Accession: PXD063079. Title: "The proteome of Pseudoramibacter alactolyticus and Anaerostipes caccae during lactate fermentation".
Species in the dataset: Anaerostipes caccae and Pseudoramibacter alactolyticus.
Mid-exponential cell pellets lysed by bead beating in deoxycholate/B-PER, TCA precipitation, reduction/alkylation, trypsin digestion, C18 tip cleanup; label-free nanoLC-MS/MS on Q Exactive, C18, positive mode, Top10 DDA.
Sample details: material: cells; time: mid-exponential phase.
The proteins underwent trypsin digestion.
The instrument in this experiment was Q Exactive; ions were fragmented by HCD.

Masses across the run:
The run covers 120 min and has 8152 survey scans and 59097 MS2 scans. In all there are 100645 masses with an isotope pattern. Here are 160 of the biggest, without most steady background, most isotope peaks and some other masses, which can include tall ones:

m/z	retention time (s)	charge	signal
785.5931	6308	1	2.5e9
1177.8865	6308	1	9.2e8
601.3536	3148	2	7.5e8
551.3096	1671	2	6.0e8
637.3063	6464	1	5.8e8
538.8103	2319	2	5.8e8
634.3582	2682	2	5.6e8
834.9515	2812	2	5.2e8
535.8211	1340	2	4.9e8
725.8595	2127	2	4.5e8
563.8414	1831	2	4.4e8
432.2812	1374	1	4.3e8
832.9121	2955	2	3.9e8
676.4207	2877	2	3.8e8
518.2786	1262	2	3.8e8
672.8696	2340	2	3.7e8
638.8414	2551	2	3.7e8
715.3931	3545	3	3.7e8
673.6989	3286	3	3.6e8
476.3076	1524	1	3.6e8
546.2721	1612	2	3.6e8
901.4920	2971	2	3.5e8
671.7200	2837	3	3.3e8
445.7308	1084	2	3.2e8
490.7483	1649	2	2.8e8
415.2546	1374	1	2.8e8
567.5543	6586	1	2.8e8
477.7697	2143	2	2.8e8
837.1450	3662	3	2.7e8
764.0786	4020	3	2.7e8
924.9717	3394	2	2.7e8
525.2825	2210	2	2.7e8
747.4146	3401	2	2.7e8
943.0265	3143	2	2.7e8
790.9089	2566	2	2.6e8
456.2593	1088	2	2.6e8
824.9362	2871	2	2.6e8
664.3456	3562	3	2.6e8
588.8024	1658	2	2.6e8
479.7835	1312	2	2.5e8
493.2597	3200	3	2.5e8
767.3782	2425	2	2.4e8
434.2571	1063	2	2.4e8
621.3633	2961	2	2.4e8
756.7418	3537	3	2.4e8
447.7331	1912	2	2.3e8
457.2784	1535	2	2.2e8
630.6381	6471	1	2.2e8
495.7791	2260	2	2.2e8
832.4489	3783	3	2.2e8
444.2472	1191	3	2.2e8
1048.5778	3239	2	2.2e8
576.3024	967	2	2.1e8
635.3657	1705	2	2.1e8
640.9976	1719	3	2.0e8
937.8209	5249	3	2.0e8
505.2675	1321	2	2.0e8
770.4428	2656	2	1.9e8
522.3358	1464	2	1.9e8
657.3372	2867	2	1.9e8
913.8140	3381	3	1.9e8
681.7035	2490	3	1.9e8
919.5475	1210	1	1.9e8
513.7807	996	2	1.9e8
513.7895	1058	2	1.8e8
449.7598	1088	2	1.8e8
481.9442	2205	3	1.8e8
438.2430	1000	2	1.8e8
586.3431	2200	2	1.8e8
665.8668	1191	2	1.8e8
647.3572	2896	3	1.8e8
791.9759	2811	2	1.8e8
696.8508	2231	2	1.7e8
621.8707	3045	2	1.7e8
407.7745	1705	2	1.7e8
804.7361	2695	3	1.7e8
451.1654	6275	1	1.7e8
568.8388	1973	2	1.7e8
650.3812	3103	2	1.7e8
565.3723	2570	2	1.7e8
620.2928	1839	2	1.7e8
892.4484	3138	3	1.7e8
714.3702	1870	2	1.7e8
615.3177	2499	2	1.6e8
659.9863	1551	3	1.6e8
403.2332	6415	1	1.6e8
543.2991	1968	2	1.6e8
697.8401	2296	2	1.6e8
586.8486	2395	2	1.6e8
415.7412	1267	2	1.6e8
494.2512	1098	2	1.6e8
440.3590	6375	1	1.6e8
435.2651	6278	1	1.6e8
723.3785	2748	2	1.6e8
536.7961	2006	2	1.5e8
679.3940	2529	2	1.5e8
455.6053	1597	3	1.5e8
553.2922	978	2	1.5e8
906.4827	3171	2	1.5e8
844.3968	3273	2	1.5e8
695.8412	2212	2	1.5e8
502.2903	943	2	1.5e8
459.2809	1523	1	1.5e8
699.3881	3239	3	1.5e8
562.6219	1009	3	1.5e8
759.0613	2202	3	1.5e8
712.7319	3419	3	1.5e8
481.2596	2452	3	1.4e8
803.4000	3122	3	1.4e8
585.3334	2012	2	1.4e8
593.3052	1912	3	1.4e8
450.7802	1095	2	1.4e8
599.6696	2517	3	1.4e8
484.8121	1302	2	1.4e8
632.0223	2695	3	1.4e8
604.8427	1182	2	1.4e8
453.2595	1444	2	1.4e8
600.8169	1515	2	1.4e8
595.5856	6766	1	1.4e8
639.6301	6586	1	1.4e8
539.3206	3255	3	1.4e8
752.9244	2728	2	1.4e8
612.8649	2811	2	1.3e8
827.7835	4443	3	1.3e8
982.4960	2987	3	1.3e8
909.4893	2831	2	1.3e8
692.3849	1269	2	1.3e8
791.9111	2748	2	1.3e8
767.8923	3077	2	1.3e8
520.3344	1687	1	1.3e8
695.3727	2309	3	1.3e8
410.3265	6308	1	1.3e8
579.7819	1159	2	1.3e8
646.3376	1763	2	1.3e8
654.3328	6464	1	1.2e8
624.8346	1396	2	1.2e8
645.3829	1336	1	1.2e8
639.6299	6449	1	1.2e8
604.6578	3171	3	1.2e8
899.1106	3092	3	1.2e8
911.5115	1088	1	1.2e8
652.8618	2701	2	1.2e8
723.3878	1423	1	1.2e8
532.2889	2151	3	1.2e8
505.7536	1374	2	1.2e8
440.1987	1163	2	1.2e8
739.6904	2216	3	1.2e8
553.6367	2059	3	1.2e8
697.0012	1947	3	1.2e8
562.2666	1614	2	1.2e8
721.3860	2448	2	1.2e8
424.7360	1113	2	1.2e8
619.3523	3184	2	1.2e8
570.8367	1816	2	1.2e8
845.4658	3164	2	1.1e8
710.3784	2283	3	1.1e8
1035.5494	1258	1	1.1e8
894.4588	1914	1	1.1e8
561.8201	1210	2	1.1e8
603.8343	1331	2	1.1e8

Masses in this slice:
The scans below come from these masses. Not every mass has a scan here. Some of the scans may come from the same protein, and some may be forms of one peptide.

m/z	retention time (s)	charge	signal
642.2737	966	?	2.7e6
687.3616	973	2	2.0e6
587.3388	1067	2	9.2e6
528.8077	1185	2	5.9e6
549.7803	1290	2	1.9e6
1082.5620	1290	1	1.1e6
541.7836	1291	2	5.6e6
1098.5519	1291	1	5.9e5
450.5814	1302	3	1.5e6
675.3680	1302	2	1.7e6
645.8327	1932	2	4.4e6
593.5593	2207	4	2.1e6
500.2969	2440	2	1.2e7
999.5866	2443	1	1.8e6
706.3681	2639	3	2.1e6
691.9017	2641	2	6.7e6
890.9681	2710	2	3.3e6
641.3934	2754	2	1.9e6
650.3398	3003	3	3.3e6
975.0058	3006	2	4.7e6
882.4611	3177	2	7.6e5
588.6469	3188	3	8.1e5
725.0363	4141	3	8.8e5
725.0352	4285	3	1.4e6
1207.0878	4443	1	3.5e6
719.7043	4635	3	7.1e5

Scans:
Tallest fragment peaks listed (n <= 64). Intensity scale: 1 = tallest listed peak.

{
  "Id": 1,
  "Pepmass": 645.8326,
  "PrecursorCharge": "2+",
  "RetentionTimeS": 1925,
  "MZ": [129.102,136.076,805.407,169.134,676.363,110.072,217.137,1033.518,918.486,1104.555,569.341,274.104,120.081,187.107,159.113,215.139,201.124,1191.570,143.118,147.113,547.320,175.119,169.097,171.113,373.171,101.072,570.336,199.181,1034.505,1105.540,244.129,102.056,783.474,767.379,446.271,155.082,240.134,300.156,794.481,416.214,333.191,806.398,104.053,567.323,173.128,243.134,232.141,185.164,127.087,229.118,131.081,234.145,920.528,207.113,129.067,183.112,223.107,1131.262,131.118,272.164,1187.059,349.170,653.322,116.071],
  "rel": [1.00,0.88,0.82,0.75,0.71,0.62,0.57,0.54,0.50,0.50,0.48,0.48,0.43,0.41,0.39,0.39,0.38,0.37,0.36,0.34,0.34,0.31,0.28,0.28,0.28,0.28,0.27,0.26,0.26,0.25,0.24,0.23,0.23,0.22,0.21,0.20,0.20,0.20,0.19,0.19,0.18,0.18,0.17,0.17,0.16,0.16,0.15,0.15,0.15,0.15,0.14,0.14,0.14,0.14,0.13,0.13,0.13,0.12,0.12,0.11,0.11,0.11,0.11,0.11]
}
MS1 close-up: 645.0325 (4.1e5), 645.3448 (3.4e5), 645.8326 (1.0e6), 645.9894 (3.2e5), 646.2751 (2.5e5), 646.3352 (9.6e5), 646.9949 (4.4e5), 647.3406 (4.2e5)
Possible peptides:
* VSADLEETLTGR - near certain, 99%
From: Glycerol-3-phosphate dehydrogenase [NAD(P)+] (gpsA, B0MEA8, Anaerostipes caccae)
Labelled peaks: 805.407 is y7, 676.363 is y6, 1033.518 is y9, 918.486 is y8, 1104.555 is y10, 274.104 is internal SAD, 187.107 is b2, 159.113 is a2, 547.320 is y5, 175.119 is y1, 169.097 is b2-18, 373.171 is b4, 102.056 is imm E, 446.271 is y4, 240.134 is b3-18, 300.156 is internal ADL, 333.191 is y3, 232.141 is y2

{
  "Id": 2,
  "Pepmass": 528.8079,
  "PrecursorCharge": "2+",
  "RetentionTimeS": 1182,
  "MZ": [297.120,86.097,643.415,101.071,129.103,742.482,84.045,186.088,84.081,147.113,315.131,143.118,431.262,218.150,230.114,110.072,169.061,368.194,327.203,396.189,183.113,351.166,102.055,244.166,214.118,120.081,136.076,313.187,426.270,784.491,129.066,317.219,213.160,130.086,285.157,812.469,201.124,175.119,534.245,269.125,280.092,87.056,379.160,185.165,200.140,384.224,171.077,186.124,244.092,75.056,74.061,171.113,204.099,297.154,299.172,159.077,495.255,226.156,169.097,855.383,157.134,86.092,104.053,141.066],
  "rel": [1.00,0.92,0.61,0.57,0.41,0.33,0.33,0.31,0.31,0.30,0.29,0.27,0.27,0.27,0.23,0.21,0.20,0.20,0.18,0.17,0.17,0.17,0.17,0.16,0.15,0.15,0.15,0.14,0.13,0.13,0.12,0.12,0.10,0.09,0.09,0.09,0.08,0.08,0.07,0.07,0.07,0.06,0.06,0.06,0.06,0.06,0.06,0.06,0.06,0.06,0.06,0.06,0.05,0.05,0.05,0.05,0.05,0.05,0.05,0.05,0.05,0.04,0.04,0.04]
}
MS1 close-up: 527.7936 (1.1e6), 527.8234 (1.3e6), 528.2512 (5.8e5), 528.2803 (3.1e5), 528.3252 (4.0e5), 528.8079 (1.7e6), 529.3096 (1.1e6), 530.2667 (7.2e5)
Possible peptides:
* EGQVIVNVAK - near certain, 99%
From: Glycerol-3-phosphate dehydrogenase [NAD(P)+] (gpsA, B0MEA8, Anaerostipes caccae)
Labelled peaks: 297.120 is b3-18, 86.097 is imm L/I, 643.415 is y6, 101.071 is imm Q, 129.103 is y1-18, 742.482 is y7, 84.045 is imm E-18, 186.088 is internal GQ, 84.081 is imm K-17, 147.113 is y1, 315.131 is b3, 143.118 is internal VA-28, 431.262 is y4, 218.150 is y2, 169.061 is b2-18, 327.203 is internal IVN, 396.189 is b4-18, 102.055 is a1, 214.118 is internal VN, 313.187 is internal VNV, 426.270 is internal VIVN, 317.219 is y3, 213.160 is internal VI, 130.086 is y1-17, 285.157 is internal GQV, 201.124 is y2-17, 87.056 is imm N, 185.165 is internal VI-28, 200.140 is y2-18, 384.224 is internal VNVA, 186.124 is internal VN-28, 171.113 is internal VA, 159.077 is a2

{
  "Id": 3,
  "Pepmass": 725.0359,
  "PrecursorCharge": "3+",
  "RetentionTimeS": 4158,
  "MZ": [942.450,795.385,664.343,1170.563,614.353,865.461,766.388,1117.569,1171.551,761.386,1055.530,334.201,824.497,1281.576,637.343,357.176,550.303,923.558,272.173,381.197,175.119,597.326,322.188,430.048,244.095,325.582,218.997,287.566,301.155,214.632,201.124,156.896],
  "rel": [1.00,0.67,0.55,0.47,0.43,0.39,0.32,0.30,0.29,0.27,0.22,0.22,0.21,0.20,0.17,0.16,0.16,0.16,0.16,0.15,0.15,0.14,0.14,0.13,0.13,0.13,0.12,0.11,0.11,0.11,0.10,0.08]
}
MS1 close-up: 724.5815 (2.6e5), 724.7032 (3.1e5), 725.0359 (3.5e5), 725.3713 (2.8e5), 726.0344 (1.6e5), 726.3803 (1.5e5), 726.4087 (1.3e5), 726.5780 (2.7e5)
Possible peptides:
* KESVAVM[Oxidation]LQDLFMNEVFR selected as M+1 - near certain, 99%
From: Glycerol-3-phosphate dehydrogenase [NAD(P)+] (gpsA, B0MEA8, Anaerostipes caccae)
Labelled peaks: 942.450 is y7, 795.385 is y6, 664.343 is y5, 1170.563 is y9, 614.353 is b6, 1117.569 is b10, 761.386 is b7, 1055.530 is y8, 357.176 is internal LQD, 550.303 is y4, 381.197 is b7^2, 175.119 is y1, 597.326 is b6-17, 322.188 is y2, 244.095 is internal QD

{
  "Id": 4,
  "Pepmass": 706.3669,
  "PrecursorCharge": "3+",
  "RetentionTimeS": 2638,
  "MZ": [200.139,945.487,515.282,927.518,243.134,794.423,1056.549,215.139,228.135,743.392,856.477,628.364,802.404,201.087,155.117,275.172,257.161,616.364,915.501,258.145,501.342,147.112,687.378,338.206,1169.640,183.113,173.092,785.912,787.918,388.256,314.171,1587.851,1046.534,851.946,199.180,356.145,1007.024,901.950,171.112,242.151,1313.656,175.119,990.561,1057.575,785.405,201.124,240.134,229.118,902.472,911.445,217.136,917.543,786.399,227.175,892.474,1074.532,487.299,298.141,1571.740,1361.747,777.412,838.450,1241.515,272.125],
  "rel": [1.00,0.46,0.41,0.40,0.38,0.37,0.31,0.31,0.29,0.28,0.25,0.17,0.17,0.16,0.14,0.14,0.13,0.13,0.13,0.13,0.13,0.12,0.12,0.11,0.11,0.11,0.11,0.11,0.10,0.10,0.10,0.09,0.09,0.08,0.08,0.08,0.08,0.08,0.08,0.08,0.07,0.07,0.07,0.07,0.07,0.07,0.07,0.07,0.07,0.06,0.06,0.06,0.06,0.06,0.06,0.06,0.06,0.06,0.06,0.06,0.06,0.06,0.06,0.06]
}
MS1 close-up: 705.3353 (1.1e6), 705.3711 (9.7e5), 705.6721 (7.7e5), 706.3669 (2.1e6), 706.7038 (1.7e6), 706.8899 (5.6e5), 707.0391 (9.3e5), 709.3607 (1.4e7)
Possible peptides:
* NISTNPEENKNFLDLIQK - near certain, 99%
From: PTS system sorbose subfamily IIB component (ANACAC_02214, B0MFW4, Anaerostipes caccae)
Labelled peaks: 200.139 is a2, 945.487 is y16^2, 794.423 is y13^2, 228.135 is b2, 275.172 is y2, 257.161 is y2-18, 616.364 is y5, 258.145 is y2-17, 501.342 is y4, 147.112 is y1, 785.912 is y13-17^2, 388.256 is y3, 1587.851 is y13, 356.145 is internal PEE, 990.561 is y8, 298.141 is b3-17, 1361.747 is y11

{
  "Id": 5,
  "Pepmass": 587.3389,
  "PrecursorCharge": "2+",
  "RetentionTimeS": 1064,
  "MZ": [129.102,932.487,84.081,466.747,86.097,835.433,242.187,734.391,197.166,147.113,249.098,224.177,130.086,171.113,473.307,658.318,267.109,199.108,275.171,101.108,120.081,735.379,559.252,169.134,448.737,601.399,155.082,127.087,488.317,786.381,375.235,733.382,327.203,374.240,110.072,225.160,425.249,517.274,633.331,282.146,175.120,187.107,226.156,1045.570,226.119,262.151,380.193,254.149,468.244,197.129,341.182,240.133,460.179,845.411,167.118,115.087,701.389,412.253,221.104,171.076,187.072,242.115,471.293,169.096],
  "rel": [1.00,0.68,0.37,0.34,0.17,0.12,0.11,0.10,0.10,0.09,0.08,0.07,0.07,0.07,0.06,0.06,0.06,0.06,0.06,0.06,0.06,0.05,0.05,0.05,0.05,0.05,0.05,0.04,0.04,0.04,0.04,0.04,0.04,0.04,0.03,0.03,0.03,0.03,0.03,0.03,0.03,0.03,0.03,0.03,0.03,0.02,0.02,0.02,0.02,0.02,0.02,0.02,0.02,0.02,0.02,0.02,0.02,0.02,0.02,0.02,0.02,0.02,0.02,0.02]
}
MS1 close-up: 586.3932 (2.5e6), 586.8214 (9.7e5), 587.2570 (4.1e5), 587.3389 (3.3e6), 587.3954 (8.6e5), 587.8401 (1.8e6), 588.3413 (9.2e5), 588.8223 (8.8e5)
Possible peptides:
* KLPTTC[Carbamidomethyl]VVGAK - near certain, 99%
From: Glycerol-3-phosphate dehydrogenase [NAD(P)+] (gpsA, B0MEA8, Anaerostipes caccae)
Labelled peaks: 129.102 is y1-18, 932.487 is y9, 84.081 is imm K-17, 466.747 is y9^2, 86.097 is imm L/I, 835.433 is y8, 242.187 is b2, 734.391 is y7, 147.113 is y1, 224.177 is b2-18, 130.086 is y1-17, 171.113 is internal PT-28, 473.307 is y5, 658.318 is internal PTTC[Carbamidomethyl]VV, 199.108 is internal PT, 275.171 is y3, 101.108 is a1, 559.252 is internal PTTC[Carbamidomethyl]V, 327.203 is internal VVGA, 374.240 is y4, 225.160 is b2-17, 1045.570 is y10

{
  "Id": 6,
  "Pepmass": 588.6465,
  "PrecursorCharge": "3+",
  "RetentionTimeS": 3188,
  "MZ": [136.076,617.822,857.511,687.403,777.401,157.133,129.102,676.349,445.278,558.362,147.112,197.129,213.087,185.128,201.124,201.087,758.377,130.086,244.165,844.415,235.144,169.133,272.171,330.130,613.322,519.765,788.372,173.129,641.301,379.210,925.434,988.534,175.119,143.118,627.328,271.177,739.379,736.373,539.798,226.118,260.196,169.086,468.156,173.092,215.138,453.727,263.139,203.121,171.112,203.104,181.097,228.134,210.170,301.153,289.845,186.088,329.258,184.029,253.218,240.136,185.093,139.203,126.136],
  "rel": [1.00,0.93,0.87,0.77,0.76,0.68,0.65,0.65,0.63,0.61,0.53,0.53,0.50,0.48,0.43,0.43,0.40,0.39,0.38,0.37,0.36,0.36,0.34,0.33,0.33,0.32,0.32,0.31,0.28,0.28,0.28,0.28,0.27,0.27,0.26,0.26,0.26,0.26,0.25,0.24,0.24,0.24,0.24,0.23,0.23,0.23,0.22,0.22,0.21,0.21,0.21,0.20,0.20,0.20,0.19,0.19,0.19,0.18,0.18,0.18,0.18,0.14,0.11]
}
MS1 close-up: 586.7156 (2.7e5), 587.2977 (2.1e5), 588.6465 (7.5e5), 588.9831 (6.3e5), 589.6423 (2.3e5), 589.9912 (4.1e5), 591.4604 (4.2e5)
Possible peptides:
* VYTSPDIMGIELGGALK - near certain, 99%
From: Glycerol-3-phosphate dehydrogenase [NAD(P)+] (gpsA, B0MEA8, Anaerostipes caccae)
Labelled peaks: 136.076 is imm Y, 857.511 is y9, 687.403 is y7, 129.102 is y1-18, 445.278 is y5, 558.362 is y6, 147.112 is y1, 758.377 is b7-18, 130.086 is y1-17, 235.144 is a2, 260.196 is y2, 263.139 is b2, 228.134 is internal LGG, 186.088 is internal GGA

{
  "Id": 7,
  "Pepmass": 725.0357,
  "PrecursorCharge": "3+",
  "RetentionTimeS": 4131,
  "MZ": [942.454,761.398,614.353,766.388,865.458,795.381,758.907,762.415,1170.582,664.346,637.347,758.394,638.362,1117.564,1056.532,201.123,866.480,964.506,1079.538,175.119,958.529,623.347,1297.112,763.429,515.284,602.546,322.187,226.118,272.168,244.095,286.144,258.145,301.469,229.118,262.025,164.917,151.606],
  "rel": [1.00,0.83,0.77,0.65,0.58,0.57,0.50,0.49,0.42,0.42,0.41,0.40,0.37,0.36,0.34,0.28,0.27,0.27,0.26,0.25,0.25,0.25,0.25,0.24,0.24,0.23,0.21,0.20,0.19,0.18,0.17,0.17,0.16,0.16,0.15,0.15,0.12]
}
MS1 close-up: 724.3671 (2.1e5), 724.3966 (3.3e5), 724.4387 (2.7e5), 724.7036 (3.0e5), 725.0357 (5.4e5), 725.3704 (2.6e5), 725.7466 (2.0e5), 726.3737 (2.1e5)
Possible peptides:
* KESVAVM[Oxidation]LQDLFMNEVFR selected as M+1 - near certain, 99%
From: Glycerol-3-phosphate dehydrogenase [NAD(P)+] (gpsA, B0MEA8, Anaerostipes caccae)
Labelled peaks: 942.454 is y7, 761.398 is b7, 614.353 is b6, 795.381 is y6, 1170.582 is y9, 664.346 is y5, 1117.564 is b10, 201.123 is internal DL-28, 175.119 is y1, 515.284 is b5, 322.187 is y2, 244.095 is internal QD, 258.145 is b2, 229.118 is internal DL

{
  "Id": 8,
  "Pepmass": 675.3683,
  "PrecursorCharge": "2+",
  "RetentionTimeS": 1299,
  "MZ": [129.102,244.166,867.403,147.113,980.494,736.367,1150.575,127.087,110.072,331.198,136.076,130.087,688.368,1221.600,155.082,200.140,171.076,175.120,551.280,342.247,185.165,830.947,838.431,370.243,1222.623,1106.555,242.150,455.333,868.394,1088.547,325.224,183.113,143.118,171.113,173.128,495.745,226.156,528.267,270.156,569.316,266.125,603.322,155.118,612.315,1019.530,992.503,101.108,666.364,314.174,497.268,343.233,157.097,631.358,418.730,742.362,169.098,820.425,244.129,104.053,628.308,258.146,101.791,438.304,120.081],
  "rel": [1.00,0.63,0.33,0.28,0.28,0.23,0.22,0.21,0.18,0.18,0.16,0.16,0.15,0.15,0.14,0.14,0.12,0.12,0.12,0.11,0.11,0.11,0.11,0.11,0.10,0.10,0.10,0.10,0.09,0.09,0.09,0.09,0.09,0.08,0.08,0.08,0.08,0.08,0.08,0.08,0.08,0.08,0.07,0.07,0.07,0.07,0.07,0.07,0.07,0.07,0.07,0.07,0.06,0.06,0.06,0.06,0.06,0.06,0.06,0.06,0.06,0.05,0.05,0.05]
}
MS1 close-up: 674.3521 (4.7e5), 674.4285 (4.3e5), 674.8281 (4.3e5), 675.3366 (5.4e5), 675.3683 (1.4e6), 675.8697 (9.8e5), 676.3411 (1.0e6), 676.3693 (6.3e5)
Possible peptides:
* KAGLLMGQGYSPK - near certain, 99%
From: Glycerol-3-phosphate dehydrogenase [NAD(P)+] (gpsA, B0MEA8, Anaerostipes caccae)
Labelled peaks: 129.102 is y1-18, 244.166 is y2, 867.403 is y8, 147.113 is y1, 980.494 is y9, 736.367 is y7, 1150.575 is y11, 331.198 is y3, 136.076 is imm Y, 130.087 is y1-17, 200.140 is b2, 551.280 is y5, 342.247 is a4, 370.243 is b4, 1106.555 is b11, 242.150 is internal AGL, 1088.547 is b11-18, 183.113 is b2-17, 143.118 is internal GL-28, 171.113 is internal GL, 226.156 is y2-18, 1019.530 is b10, 101.108 is a1, 666.364 is precursor-18^2, 314.174 is y3-17, 104.053 is imm M

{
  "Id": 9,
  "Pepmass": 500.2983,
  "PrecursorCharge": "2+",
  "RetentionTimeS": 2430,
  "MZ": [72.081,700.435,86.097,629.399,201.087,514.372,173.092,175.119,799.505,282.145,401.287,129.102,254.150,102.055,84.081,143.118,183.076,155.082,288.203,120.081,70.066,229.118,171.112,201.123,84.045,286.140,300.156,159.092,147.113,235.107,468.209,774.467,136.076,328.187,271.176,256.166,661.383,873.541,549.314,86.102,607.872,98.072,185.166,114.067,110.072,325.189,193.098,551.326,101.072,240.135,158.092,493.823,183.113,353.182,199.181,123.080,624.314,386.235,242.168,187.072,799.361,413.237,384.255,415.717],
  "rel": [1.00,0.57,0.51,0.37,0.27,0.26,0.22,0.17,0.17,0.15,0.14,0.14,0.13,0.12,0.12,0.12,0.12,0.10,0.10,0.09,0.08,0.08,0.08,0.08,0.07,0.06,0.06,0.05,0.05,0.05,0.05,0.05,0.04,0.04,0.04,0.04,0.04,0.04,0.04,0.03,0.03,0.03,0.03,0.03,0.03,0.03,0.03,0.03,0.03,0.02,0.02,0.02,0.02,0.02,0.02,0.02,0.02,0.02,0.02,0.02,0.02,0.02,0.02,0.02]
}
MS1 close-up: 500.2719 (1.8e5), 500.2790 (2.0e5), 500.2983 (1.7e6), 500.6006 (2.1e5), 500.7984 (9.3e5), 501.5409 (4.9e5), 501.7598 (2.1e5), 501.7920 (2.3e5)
Possible peptides:
* EAVADLLLR - near certain, 99%
From: Glycerol-3-phosphate dehydrogenase [NAD(P)+] (gpsA, B0MEA8, Anaerostipes caccae)
Labelled peaks: 72.081 is imm V, 700.435 is y6, 86.097 is imm L/I, 629.399 is y5, 201.087 is b2, 514.372 is y4, 173.092 is a2, 175.119 is y1, 799.505 is y7, 282.145 is b3-18, 401.287 is y3, 102.055 is a1, 143.118 is internal AV-28, 183.076 is b2-18, 288.203 is y2, 229.118 is internal DL, 171.112 is internal AV, 201.123 is internal DL-28, 84.045 is imm E-18, 286.140 is internal VAD, 300.156 is b3, 468.209 is b5-18, 271.176 is y2-17, 158.092 is y1-17, 353.182 is b4-18, 187.072 is internal AD, 413.237 is internal ADLL

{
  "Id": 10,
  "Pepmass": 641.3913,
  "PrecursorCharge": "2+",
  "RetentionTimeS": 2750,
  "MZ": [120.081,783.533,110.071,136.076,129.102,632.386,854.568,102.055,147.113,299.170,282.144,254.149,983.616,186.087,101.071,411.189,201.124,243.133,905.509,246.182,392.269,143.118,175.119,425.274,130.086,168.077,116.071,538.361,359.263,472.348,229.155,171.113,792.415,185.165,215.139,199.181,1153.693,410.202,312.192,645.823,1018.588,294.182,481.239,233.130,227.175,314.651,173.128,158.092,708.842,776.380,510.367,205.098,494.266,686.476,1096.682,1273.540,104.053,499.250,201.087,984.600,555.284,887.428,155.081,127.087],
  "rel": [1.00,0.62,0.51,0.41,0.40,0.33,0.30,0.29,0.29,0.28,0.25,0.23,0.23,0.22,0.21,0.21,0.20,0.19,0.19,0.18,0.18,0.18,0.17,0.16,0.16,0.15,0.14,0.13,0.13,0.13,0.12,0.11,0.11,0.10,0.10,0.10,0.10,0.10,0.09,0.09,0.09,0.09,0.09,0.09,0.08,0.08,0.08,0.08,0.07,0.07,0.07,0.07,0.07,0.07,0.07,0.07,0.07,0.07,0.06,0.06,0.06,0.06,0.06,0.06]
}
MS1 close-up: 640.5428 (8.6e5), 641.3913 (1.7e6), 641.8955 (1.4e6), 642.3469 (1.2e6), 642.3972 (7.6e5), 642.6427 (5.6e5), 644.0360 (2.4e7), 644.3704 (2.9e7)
Possible peptides:
* QGLEAPTILLVK - near certain, 99%
From: PTS system sorbose subfamily IIB component (ANACAC_02214, B0MFW4, Anaerostipes caccae)
Labelled peaks: 783.533 is y7, 129.102 is y1-18, 632.386 is precursor-18^2, 854.568 is y8, 102.055 is imm E, 147.113 is y1, 299.170 is b3, 282.144 is b3-17, 983.616 is y9, 186.087 is b2, 101.071 is a1, 411.189 is b4-17, 243.133 is internal LE, 905.509 is b9-18, 246.182 is y2, 392.269 is y7^2, 143.118 is internal GL-28, 425.274 is internal PTIL, 130.086 is y1-17, 168.077 is b2-18, 538.361 is internal PTILL, 359.263 is y3, 472.348 is y4, 229.155 is y2-17, 171.113 is internal GL, 792.415 is b8-18, 215.139 is internal TI, 199.181 is internal IL-28, 410.202 is b4-18, 312.192 is internal PTI, 1018.588 is b10-18, 294.182 is internal PTI-18, 481.239 is b5-18, 227.175 is internal IL, 158.092 is a2, 686.476 is y6, 1096.682 is y10, 499.250 is b5, 201.087 is internal EA

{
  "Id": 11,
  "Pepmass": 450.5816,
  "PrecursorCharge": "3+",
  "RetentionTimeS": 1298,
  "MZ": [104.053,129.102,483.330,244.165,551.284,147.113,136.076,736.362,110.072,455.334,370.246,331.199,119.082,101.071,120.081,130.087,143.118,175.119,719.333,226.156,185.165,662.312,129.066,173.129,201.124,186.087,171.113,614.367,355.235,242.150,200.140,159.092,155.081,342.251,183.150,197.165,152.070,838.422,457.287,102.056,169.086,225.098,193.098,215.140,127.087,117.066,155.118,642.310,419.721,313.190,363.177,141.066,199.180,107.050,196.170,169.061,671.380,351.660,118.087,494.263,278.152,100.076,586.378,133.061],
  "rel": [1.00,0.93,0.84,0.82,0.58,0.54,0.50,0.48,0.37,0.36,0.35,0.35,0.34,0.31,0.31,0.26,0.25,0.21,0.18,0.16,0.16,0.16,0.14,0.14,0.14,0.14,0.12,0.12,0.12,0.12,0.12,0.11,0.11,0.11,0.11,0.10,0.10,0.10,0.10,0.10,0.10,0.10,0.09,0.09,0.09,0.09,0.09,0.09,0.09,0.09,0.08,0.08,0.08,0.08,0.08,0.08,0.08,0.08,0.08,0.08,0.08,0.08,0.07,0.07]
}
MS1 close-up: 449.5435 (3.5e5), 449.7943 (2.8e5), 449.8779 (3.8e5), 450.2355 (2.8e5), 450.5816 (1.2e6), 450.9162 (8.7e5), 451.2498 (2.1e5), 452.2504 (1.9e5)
The same neutral mass as scan 8, at another charge and at about the same time. Shared peaks include that scan's b2, b4, y1, y2, y3, y5 and y7.
Possible peptides:
* KAGLLMGQGYSPK - near certain, 99%
From: Glycerol-3-phosphate dehydrogenase [NAD(P)+] (gpsA, B0MEA8, Anaerostipes caccae)
Labelled peaks: 104.053 is imm M, 129.102 is y1-18, 483.330 is b5, 244.165 is y2, 551.284 is y5, 147.113 is y1, 136.076 is imm Y, 736.362 is y7, 455.334 is a5, 370.246 is b4, 331.199 is y3, 101.071 is imm Q, 120.081 is b3-18^2, 130.087 is y1-17, 143.118 is internal GL-28, 719.333 is y7-17, 226.156 is y2-18, 662.312 is y6-17, 129.066 is internal AG, 186.087 is internal GQ, 171.113 is internal GL, 614.367 is b6, 355.235 is internal AGLL, 242.150 is internal AGL, 200.140 is b2, 342.251 is a4, 313.190 is y3-18, 494.263 is y4, 586.378 is a6

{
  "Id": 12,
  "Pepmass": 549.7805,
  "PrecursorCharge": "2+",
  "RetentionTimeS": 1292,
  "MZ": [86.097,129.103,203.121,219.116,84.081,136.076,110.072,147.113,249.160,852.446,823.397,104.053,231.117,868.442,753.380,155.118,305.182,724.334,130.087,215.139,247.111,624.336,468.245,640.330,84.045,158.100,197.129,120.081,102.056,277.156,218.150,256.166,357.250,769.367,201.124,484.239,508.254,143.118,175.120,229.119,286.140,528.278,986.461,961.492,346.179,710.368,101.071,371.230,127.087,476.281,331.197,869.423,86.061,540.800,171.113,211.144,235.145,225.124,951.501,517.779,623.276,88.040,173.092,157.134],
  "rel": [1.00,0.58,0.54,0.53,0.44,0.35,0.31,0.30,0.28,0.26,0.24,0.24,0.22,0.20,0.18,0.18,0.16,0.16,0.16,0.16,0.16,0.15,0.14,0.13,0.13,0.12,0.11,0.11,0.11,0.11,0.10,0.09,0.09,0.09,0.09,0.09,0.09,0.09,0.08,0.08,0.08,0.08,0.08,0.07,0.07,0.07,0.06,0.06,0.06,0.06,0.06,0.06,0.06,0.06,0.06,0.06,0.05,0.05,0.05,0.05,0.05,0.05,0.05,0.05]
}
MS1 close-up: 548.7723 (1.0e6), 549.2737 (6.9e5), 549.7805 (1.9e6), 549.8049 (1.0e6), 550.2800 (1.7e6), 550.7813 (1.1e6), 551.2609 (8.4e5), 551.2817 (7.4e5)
Possible peptides:
* M[Oxidation]VVEGVYSAK - near certain, 99%
From: Glycerol-3-phosphate dehydrogenase [NAD(P)+] (gpsA, B0MEA8, Anaerostipes caccae)
Labelled peaks: 129.103 is y1-18, 219.116 is a2, 84.081 is imm K-17, 136.076 is imm Y, 147.113 is y1, 852.446 is y8, 104.053 is imm M, 753.380 is y7, 305.182 is y3, 130.087 is y1-17, 247.111 is b2, 624.336 is y6, 468.245 is y4, 84.045 is imm E-18, 102.056 is imm E, 218.150 is y2, 201.124 is y2-17, 286.140 is internal VEG, 346.179 is b3, 517.779 is precursor-64^2

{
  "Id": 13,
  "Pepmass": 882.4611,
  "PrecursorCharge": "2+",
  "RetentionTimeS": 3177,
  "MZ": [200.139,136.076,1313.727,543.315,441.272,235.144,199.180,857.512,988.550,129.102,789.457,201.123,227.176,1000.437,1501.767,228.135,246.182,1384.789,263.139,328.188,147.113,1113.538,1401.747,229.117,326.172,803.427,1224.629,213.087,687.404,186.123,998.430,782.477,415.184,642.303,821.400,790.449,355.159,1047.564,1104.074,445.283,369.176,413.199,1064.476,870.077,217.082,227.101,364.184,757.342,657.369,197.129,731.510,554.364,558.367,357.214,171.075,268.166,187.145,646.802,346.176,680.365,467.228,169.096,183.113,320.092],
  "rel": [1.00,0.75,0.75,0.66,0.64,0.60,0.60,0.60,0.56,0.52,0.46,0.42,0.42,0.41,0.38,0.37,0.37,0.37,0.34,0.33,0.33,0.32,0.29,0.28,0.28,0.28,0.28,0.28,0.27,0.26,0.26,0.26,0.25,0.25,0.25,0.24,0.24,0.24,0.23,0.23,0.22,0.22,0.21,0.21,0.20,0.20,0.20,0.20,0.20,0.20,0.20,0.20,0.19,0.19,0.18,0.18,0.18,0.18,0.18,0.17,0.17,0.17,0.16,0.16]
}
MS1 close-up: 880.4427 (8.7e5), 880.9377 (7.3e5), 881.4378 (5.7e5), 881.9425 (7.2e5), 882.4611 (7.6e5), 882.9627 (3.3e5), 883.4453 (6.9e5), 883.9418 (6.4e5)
Same neutral mass as scan 6, in a different charge state and at about the same time. Shared peaks include scan 6's b2, y1, y5, y6, y7 and y9.
Possible peptides:
* VYTSPDIMGIELGGALK - very likely, 90%
From: Glycerol-3-phosphate dehydrogenase [NAD(P)+] (gpsA, B0MEA8, Anaerostipes caccae)
Labelled peaks: 136.076 is imm Y, 1313.727 is y13, 235.144 is a2, 857.512 is y9, 988.550 is y10, 129.102 is y1-18, 1501.767 is y15, 228.135 is internal LGG, 263.139 is b2, 147.113 is y1, 326.172 is internal PDI, 687.404 is y7, 782.477 is y8-18, 445.283 is y5, 364.184 is b3, 657.369 is y13^2, 558.367 is y6, 346.176 is b3-18

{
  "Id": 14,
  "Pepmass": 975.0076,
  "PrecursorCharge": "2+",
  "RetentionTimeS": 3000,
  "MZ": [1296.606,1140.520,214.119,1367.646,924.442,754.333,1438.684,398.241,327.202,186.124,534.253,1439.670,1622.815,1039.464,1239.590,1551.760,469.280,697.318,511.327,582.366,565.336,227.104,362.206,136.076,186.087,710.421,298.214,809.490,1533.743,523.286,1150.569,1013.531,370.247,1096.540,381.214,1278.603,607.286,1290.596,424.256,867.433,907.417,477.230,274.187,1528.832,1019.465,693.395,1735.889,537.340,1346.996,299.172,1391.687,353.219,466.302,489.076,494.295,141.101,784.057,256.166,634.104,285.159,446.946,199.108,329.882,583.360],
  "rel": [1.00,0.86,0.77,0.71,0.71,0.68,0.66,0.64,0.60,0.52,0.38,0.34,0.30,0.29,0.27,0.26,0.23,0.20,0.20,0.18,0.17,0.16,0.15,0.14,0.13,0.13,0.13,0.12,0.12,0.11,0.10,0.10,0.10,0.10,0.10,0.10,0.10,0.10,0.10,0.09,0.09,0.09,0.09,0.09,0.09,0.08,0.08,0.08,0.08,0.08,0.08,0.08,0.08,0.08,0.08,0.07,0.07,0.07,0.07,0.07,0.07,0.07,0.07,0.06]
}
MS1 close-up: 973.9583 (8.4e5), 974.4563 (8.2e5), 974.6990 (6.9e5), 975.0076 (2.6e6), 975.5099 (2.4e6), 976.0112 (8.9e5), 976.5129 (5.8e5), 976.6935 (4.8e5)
Possible peptides:
* NVIALAAGVTDGLGYGDNTK - near certain, 99%
From: Glycerol-3-phosphate dehydrogenase [NAD(P)+] (gpsA, B0MEA8, Anaerostipes caccae)
Labelled peaks: 1296.606 is y13, 1140.520 is y11, 214.119 is b2, 1367.646 is y14, 924.442 is y9, 754.333 is y7, 1438.684 is y15, 398.241 is b4, 327.202 is b3, 186.124 is a2, 534.253 is y5, 1622.815 is y17, 1039.464 is y10, 1239.590 is y12, 1551.760 is y16, 697.318 is y6, 511.327 is b5, 582.366 is b6, 565.336 is b6-17, 362.206 is y3, 136.076 is imm Y, 710.421 is b8, 298.214 is internal IAL, 809.490 is b9, 1533.743 is y16-18, 370.247 is a4, 381.214 is b4-17, 1278.603 is y13-18, 867.433 is y8, 907.417 is y9-17, 477.230 is y4, 693.395 is b8-17, 1735.889 is y18, 299.172 is internal AAGV, 494.295 is b5-17, 256.166 is internal ALA

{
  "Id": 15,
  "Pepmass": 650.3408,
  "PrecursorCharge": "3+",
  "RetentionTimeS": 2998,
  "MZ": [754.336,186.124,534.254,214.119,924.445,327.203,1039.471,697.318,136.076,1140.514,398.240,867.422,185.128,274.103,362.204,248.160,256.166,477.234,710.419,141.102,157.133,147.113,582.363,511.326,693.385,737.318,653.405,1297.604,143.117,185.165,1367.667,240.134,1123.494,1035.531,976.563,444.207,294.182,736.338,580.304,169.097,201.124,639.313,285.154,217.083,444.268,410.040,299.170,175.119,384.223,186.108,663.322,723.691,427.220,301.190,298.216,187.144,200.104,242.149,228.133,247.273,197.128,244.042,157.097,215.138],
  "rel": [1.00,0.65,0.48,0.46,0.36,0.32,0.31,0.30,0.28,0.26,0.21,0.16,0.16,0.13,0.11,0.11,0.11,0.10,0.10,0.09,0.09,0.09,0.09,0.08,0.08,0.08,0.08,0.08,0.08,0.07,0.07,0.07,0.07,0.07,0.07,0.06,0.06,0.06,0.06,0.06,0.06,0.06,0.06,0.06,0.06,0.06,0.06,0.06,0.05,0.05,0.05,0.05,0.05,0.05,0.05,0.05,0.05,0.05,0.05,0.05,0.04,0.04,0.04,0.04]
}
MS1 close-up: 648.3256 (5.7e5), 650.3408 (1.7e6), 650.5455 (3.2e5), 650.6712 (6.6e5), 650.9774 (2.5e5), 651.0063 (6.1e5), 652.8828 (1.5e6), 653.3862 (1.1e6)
The same neutral mass as scan 14, at another charge and at about the same time. The peaks in common include scan 14's y4, y5, y6, y7, y8, y9, y10 and y11.
Possible peptides:
* NVIALAAGVTDGLGYGDNTK - near certain, 99%
From: Glycerol-3-phosphate dehydrogenase [NAD(P)+] (gpsA, B0MEA8, Anaerostipes caccae)
Labelled peaks: 754.336 is y7, 186.124 is a2, 534.254 is y5, 214.119 is b2, 924.445 is y9, 327.203 is b3, 1039.471 is y10, 697.318 is y6, 136.076 is imm Y, 1140.514 is y11, 398.240 is b4, 867.422 is y8, 185.128 is internal IA, 274.103 is internal TDG, 362.204 is y3, 248.160 is y2, 256.166 is internal ALA, 477.234 is y4, 710.419 is b8, 157.133 is internal IA-28, 147.113 is y1, 582.363 is b6, 511.326 is b5, 693.385 is b8-17, 737.318 is y7-17, 653.405 is b7, 1123.494 is y11-17, 201.124 is internal VT, 217.083 is internal TD, 299.170 is internal AAGV, 298.216 is internal IAL, 200.104 is internal AAG, 228.133 is internal AGV, 157.097 is internal GV

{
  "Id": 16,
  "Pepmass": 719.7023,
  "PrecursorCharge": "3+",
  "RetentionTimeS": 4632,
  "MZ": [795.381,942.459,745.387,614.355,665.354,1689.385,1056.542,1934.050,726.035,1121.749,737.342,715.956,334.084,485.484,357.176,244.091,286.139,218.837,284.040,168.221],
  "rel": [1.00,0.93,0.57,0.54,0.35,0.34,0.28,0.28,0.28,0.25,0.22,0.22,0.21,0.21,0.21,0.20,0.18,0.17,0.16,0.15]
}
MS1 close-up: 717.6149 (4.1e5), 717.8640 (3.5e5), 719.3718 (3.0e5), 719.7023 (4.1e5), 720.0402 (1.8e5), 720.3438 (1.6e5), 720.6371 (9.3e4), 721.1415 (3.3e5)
Possible peptides:
* KESVAVMLQDLFMNEVFR selected as M+1 - toss-up, 60%
From: Glycerol-3-phosphate dehydrogenase [NAD(P)+] (gpsA, B0MEA8, Anaerostipes caccae), if the peptide is right
Labelled peaks: 795.381 is y6, 942.459 is y7, 745.387 is b7, 614.355 is b6, 357.176 is internal LQD, 244.091 is internal QD

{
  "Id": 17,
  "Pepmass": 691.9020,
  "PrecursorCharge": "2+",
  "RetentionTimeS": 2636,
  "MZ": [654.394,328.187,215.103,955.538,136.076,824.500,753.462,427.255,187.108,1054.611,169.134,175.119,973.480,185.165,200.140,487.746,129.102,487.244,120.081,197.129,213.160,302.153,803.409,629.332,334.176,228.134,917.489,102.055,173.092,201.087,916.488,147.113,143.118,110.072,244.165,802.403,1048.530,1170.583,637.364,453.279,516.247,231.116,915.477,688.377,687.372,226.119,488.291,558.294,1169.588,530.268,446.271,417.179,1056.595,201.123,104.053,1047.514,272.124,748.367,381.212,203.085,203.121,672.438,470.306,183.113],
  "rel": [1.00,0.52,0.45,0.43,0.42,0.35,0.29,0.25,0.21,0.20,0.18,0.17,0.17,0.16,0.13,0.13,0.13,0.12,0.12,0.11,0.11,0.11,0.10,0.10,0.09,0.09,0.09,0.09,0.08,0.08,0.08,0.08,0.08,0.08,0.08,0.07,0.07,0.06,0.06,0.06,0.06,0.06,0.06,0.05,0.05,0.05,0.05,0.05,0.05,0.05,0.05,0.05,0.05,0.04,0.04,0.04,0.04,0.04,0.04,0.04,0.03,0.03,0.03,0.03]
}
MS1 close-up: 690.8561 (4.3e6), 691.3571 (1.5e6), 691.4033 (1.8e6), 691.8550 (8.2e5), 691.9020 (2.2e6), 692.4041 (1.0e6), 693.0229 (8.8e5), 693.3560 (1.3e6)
Possible peptides:
* DVIVMAVPSPVVR selected as M+1 - near certain, 99%
From: Glycerol-3-phosphate dehydrogenase [NAD(P)+] (gpsA, B0MEA8, Anaerostipes caccae)
Labelled peaks: 654.394 is y6, 328.187 is b3, 215.103 is b2, 955.538 is y9, 824.500 is y8, 753.462 is y7, 427.255 is b4, 187.108 is a2, 1054.611 is y10, 169.134 is internal VP-28, 175.119 is y1, 185.165 is internal VI-28, 197.129 is internal VP, 213.160 is internal VI, 302.153 is internal VMA, 629.332 is b6, 637.364 is y6-17, 453.279 is y4-17, 231.116 is internal VM, 558.294 is b5, 104.053 is imm M, 381.212 is internal VPSP, 203.085 is internal MA, 203.121 is internal VM-28, 470.306 is y4

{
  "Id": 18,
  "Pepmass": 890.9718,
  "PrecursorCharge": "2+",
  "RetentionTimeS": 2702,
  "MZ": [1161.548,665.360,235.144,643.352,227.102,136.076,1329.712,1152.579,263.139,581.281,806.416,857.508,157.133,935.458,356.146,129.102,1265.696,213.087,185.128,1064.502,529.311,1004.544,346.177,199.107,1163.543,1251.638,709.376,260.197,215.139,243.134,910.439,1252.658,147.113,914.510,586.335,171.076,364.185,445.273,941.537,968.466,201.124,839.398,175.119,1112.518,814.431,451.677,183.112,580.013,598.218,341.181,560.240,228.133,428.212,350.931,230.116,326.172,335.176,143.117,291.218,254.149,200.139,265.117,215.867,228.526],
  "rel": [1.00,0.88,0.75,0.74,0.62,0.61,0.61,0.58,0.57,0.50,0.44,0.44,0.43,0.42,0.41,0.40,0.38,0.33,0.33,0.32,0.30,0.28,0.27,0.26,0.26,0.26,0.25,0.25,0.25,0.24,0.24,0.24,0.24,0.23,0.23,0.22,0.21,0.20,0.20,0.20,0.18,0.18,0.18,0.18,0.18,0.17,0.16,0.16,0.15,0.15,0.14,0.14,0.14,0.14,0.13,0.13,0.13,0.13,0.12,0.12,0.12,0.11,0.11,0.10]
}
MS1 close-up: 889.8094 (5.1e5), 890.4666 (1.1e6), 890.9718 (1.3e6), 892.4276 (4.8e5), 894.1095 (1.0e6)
Possible peptides:
* VYTSPDIM[Oxidation]GIELGGALK selected as M+1 - near certain, 99%
From: Glycerol-3-phosphate dehydrogenase [NAD(P)+] (gpsA, B0MEA8, Anaerostipes caccae)
Labelled peaks: 665.360 is y13^2, 235.144 is a2, 136.076 is imm Y, 1329.712 is y13, 263.139 is b2, 857.508 is y9, 129.102 is y1-18, 1004.544 is y10, 346.177 is b3-18, 260.197 is y2, 147.113 is y1, 364.185 is b3, 445.273 is y5, 228.133 is internal LGG, 326.172 is internal PDI

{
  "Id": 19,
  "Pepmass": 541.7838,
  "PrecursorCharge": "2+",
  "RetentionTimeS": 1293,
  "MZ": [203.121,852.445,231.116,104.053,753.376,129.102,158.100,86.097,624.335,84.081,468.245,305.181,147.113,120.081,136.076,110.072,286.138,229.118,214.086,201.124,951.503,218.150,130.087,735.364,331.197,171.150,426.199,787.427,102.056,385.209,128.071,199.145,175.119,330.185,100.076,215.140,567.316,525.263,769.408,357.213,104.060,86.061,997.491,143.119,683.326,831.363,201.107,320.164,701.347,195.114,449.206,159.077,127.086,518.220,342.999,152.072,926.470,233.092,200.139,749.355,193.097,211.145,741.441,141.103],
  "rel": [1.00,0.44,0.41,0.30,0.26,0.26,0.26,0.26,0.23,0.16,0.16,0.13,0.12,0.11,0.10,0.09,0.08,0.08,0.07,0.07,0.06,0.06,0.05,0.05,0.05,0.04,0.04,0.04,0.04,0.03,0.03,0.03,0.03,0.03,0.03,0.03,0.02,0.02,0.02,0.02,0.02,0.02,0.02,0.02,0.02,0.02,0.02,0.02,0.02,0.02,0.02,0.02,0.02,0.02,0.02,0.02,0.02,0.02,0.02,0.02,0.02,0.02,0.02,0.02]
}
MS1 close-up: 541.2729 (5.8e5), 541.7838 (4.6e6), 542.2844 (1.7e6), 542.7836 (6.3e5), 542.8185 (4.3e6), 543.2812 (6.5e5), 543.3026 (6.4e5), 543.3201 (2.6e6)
Relative to scan 12, this peptide measures about 15.99 Da lighter. Recurring here: scan 12's y1, y2, y3, y4, y6, y7 and y8. Shifted by that mass: that scan's b2 to 231.116, b3 to 330.185.
Possible peptides:
* MVVEGVYSAK - near certain, 99%
From: Glycerol-3-phosphate dehydrogenase [NAD(P)+] (gpsA, B0MEA8, Anaerostipes caccae)
Labelled peaks: 203.121 is a2, 852.445 is y8, 231.116 is b2, 104.053 is imm M, 753.376 is y7, 129.102 is y1-18, 624.335 is y6, 84.081 is imm K-17, 468.245 is y4, 305.181 is y3, 147.113 is y1, 136.076 is imm Y, 286.138 is internal VEG, 229.118 is internal VE, 201.124 is y2-17, 218.150 is y2, 130.087 is y1-17, 735.364 is y7-18, 171.150 is internal VV-28, 102.056 is imm E, 385.209 is internal VVEG, 199.145 is internal VV, 330.185 is b3, 567.316 is y5, 449.206 is internal EGVY, 159.077 is internal SA, 200.139 is y2-18

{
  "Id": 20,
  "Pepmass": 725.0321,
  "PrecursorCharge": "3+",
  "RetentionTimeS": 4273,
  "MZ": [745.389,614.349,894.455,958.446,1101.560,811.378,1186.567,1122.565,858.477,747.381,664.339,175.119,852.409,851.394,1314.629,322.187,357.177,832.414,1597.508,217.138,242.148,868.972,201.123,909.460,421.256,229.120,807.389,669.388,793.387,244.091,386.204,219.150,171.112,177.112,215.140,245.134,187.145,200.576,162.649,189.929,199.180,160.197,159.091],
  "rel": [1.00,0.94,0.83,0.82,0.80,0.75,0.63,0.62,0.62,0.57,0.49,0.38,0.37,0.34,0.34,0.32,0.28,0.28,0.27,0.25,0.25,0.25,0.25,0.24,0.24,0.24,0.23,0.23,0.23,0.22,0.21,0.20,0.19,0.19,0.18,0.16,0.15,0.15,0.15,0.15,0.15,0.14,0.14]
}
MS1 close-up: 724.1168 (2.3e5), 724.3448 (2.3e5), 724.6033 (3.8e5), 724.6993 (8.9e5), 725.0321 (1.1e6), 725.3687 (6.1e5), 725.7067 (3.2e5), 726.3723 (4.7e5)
Possible peptides:
* KESVAVMLQDLFM[Oxidation]NEVFR selected as M+1 - near certain, 99%
From: Glycerol-3-phosphate dehydrogenase [NAD(P)+] (gpsA, B0MEA8, Anaerostipes caccae)
Labelled peaks: 745.389 is b7, 614.349 is b6, 958.446 is y7, 1101.560 is b10, 811.378 is y6, 1186.567 is y9, 1122.565 is y9-64, 858.477 is b8, 747.381 is y6-64, 664.339 is y5, 175.119 is y1, 1314.629 is y10, 322.187 is y2, 357.177 is internal LQD, 217.138 is internal ML-28, 242.148 is internal LQ, 201.123 is internal DL-28, 421.256 is y3, 229.120 is internal DL, 244.091 is internal QD, 171.112 is internal VA, 245.134 is internal ML

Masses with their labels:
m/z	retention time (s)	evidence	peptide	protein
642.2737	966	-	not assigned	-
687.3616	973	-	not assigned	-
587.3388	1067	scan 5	KLPTTC[Carbamidomethyl]VVGAK	gpsA
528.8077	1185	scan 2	EGQVIVNVAK	gpsA
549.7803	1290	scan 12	M[Oxidation]VVEGVYSAK	gpsA
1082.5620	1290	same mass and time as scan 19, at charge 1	MVVEGVYSAK	gpsA
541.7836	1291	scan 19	MVVEGVYSAK	gpsA
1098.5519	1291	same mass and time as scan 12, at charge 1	M[Oxidation]VVEGVYSAK	gpsA
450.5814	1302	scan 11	KAGLLMGQGYSPK	gpsA
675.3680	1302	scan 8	KAGLLMGQGYSPK	gpsA
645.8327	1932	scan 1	VSADLEETLTGR	gpsA
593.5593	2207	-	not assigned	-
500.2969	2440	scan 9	EAVADLLLR	gpsA
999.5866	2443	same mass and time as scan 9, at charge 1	EAVADLLLR	gpsA
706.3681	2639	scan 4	NISTNPEENKNFLDLIQK	PTS system sorbose subfamily IIB component (B0MFW4)
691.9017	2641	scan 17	DVIVMAVPSPVVR selected as M+1	gpsA
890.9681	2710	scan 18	VYTSPDIM[Oxidation]GIELGGALK selected as M+1	gpsA
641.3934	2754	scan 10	QGLEAPTILLVK	PTS system sorbose subfamily IIB component (B0MFW4)
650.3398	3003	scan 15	NVIALAAGVTDGLGYGDNTK	gpsA
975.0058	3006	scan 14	NVIALAAGVTDGLGYGDNTK	gpsA
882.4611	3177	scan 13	VYTSPDIMGIELGGALK	gpsA
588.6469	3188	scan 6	VYTSPDIMGIELGGALK	gpsA
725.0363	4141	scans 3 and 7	KESVAVM[Oxidation]LQDLFMNEVFR selected as M+1	gpsA
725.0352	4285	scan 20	KESVAVMLQDLFM[Oxidation]NEVFR selected as M+1	gpsA
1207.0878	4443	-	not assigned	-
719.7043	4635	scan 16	KESVAVMLQDLFMNEVFR selected as M+1 (uncertain)	gpsA, if the peptide is right

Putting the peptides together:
- Scans 1, 2, 3, 5, 6, 7, 8, 9, 11, 12, 13, 14, 15, 17, 18, 19 and 20: 10 peptides of Glycerol-3-phosphate dehydrogenase [NAD(P)+] (gpsA, B0MEA8, Anaerostipes caccae). These scans cover residues 61-85, 97-106, 144-209, 256-268, 276-285 and 316-324 of its 338 residues. Scan 16 may belong here too.
- Scans 4 and 10: 2 peptides of PTS system sorbose subfamily IIB component (ANACAC_02214, B0MFW4, Anaerostipes caccae). These scans cover residues 72-83 and 118-135 of its 158 residues.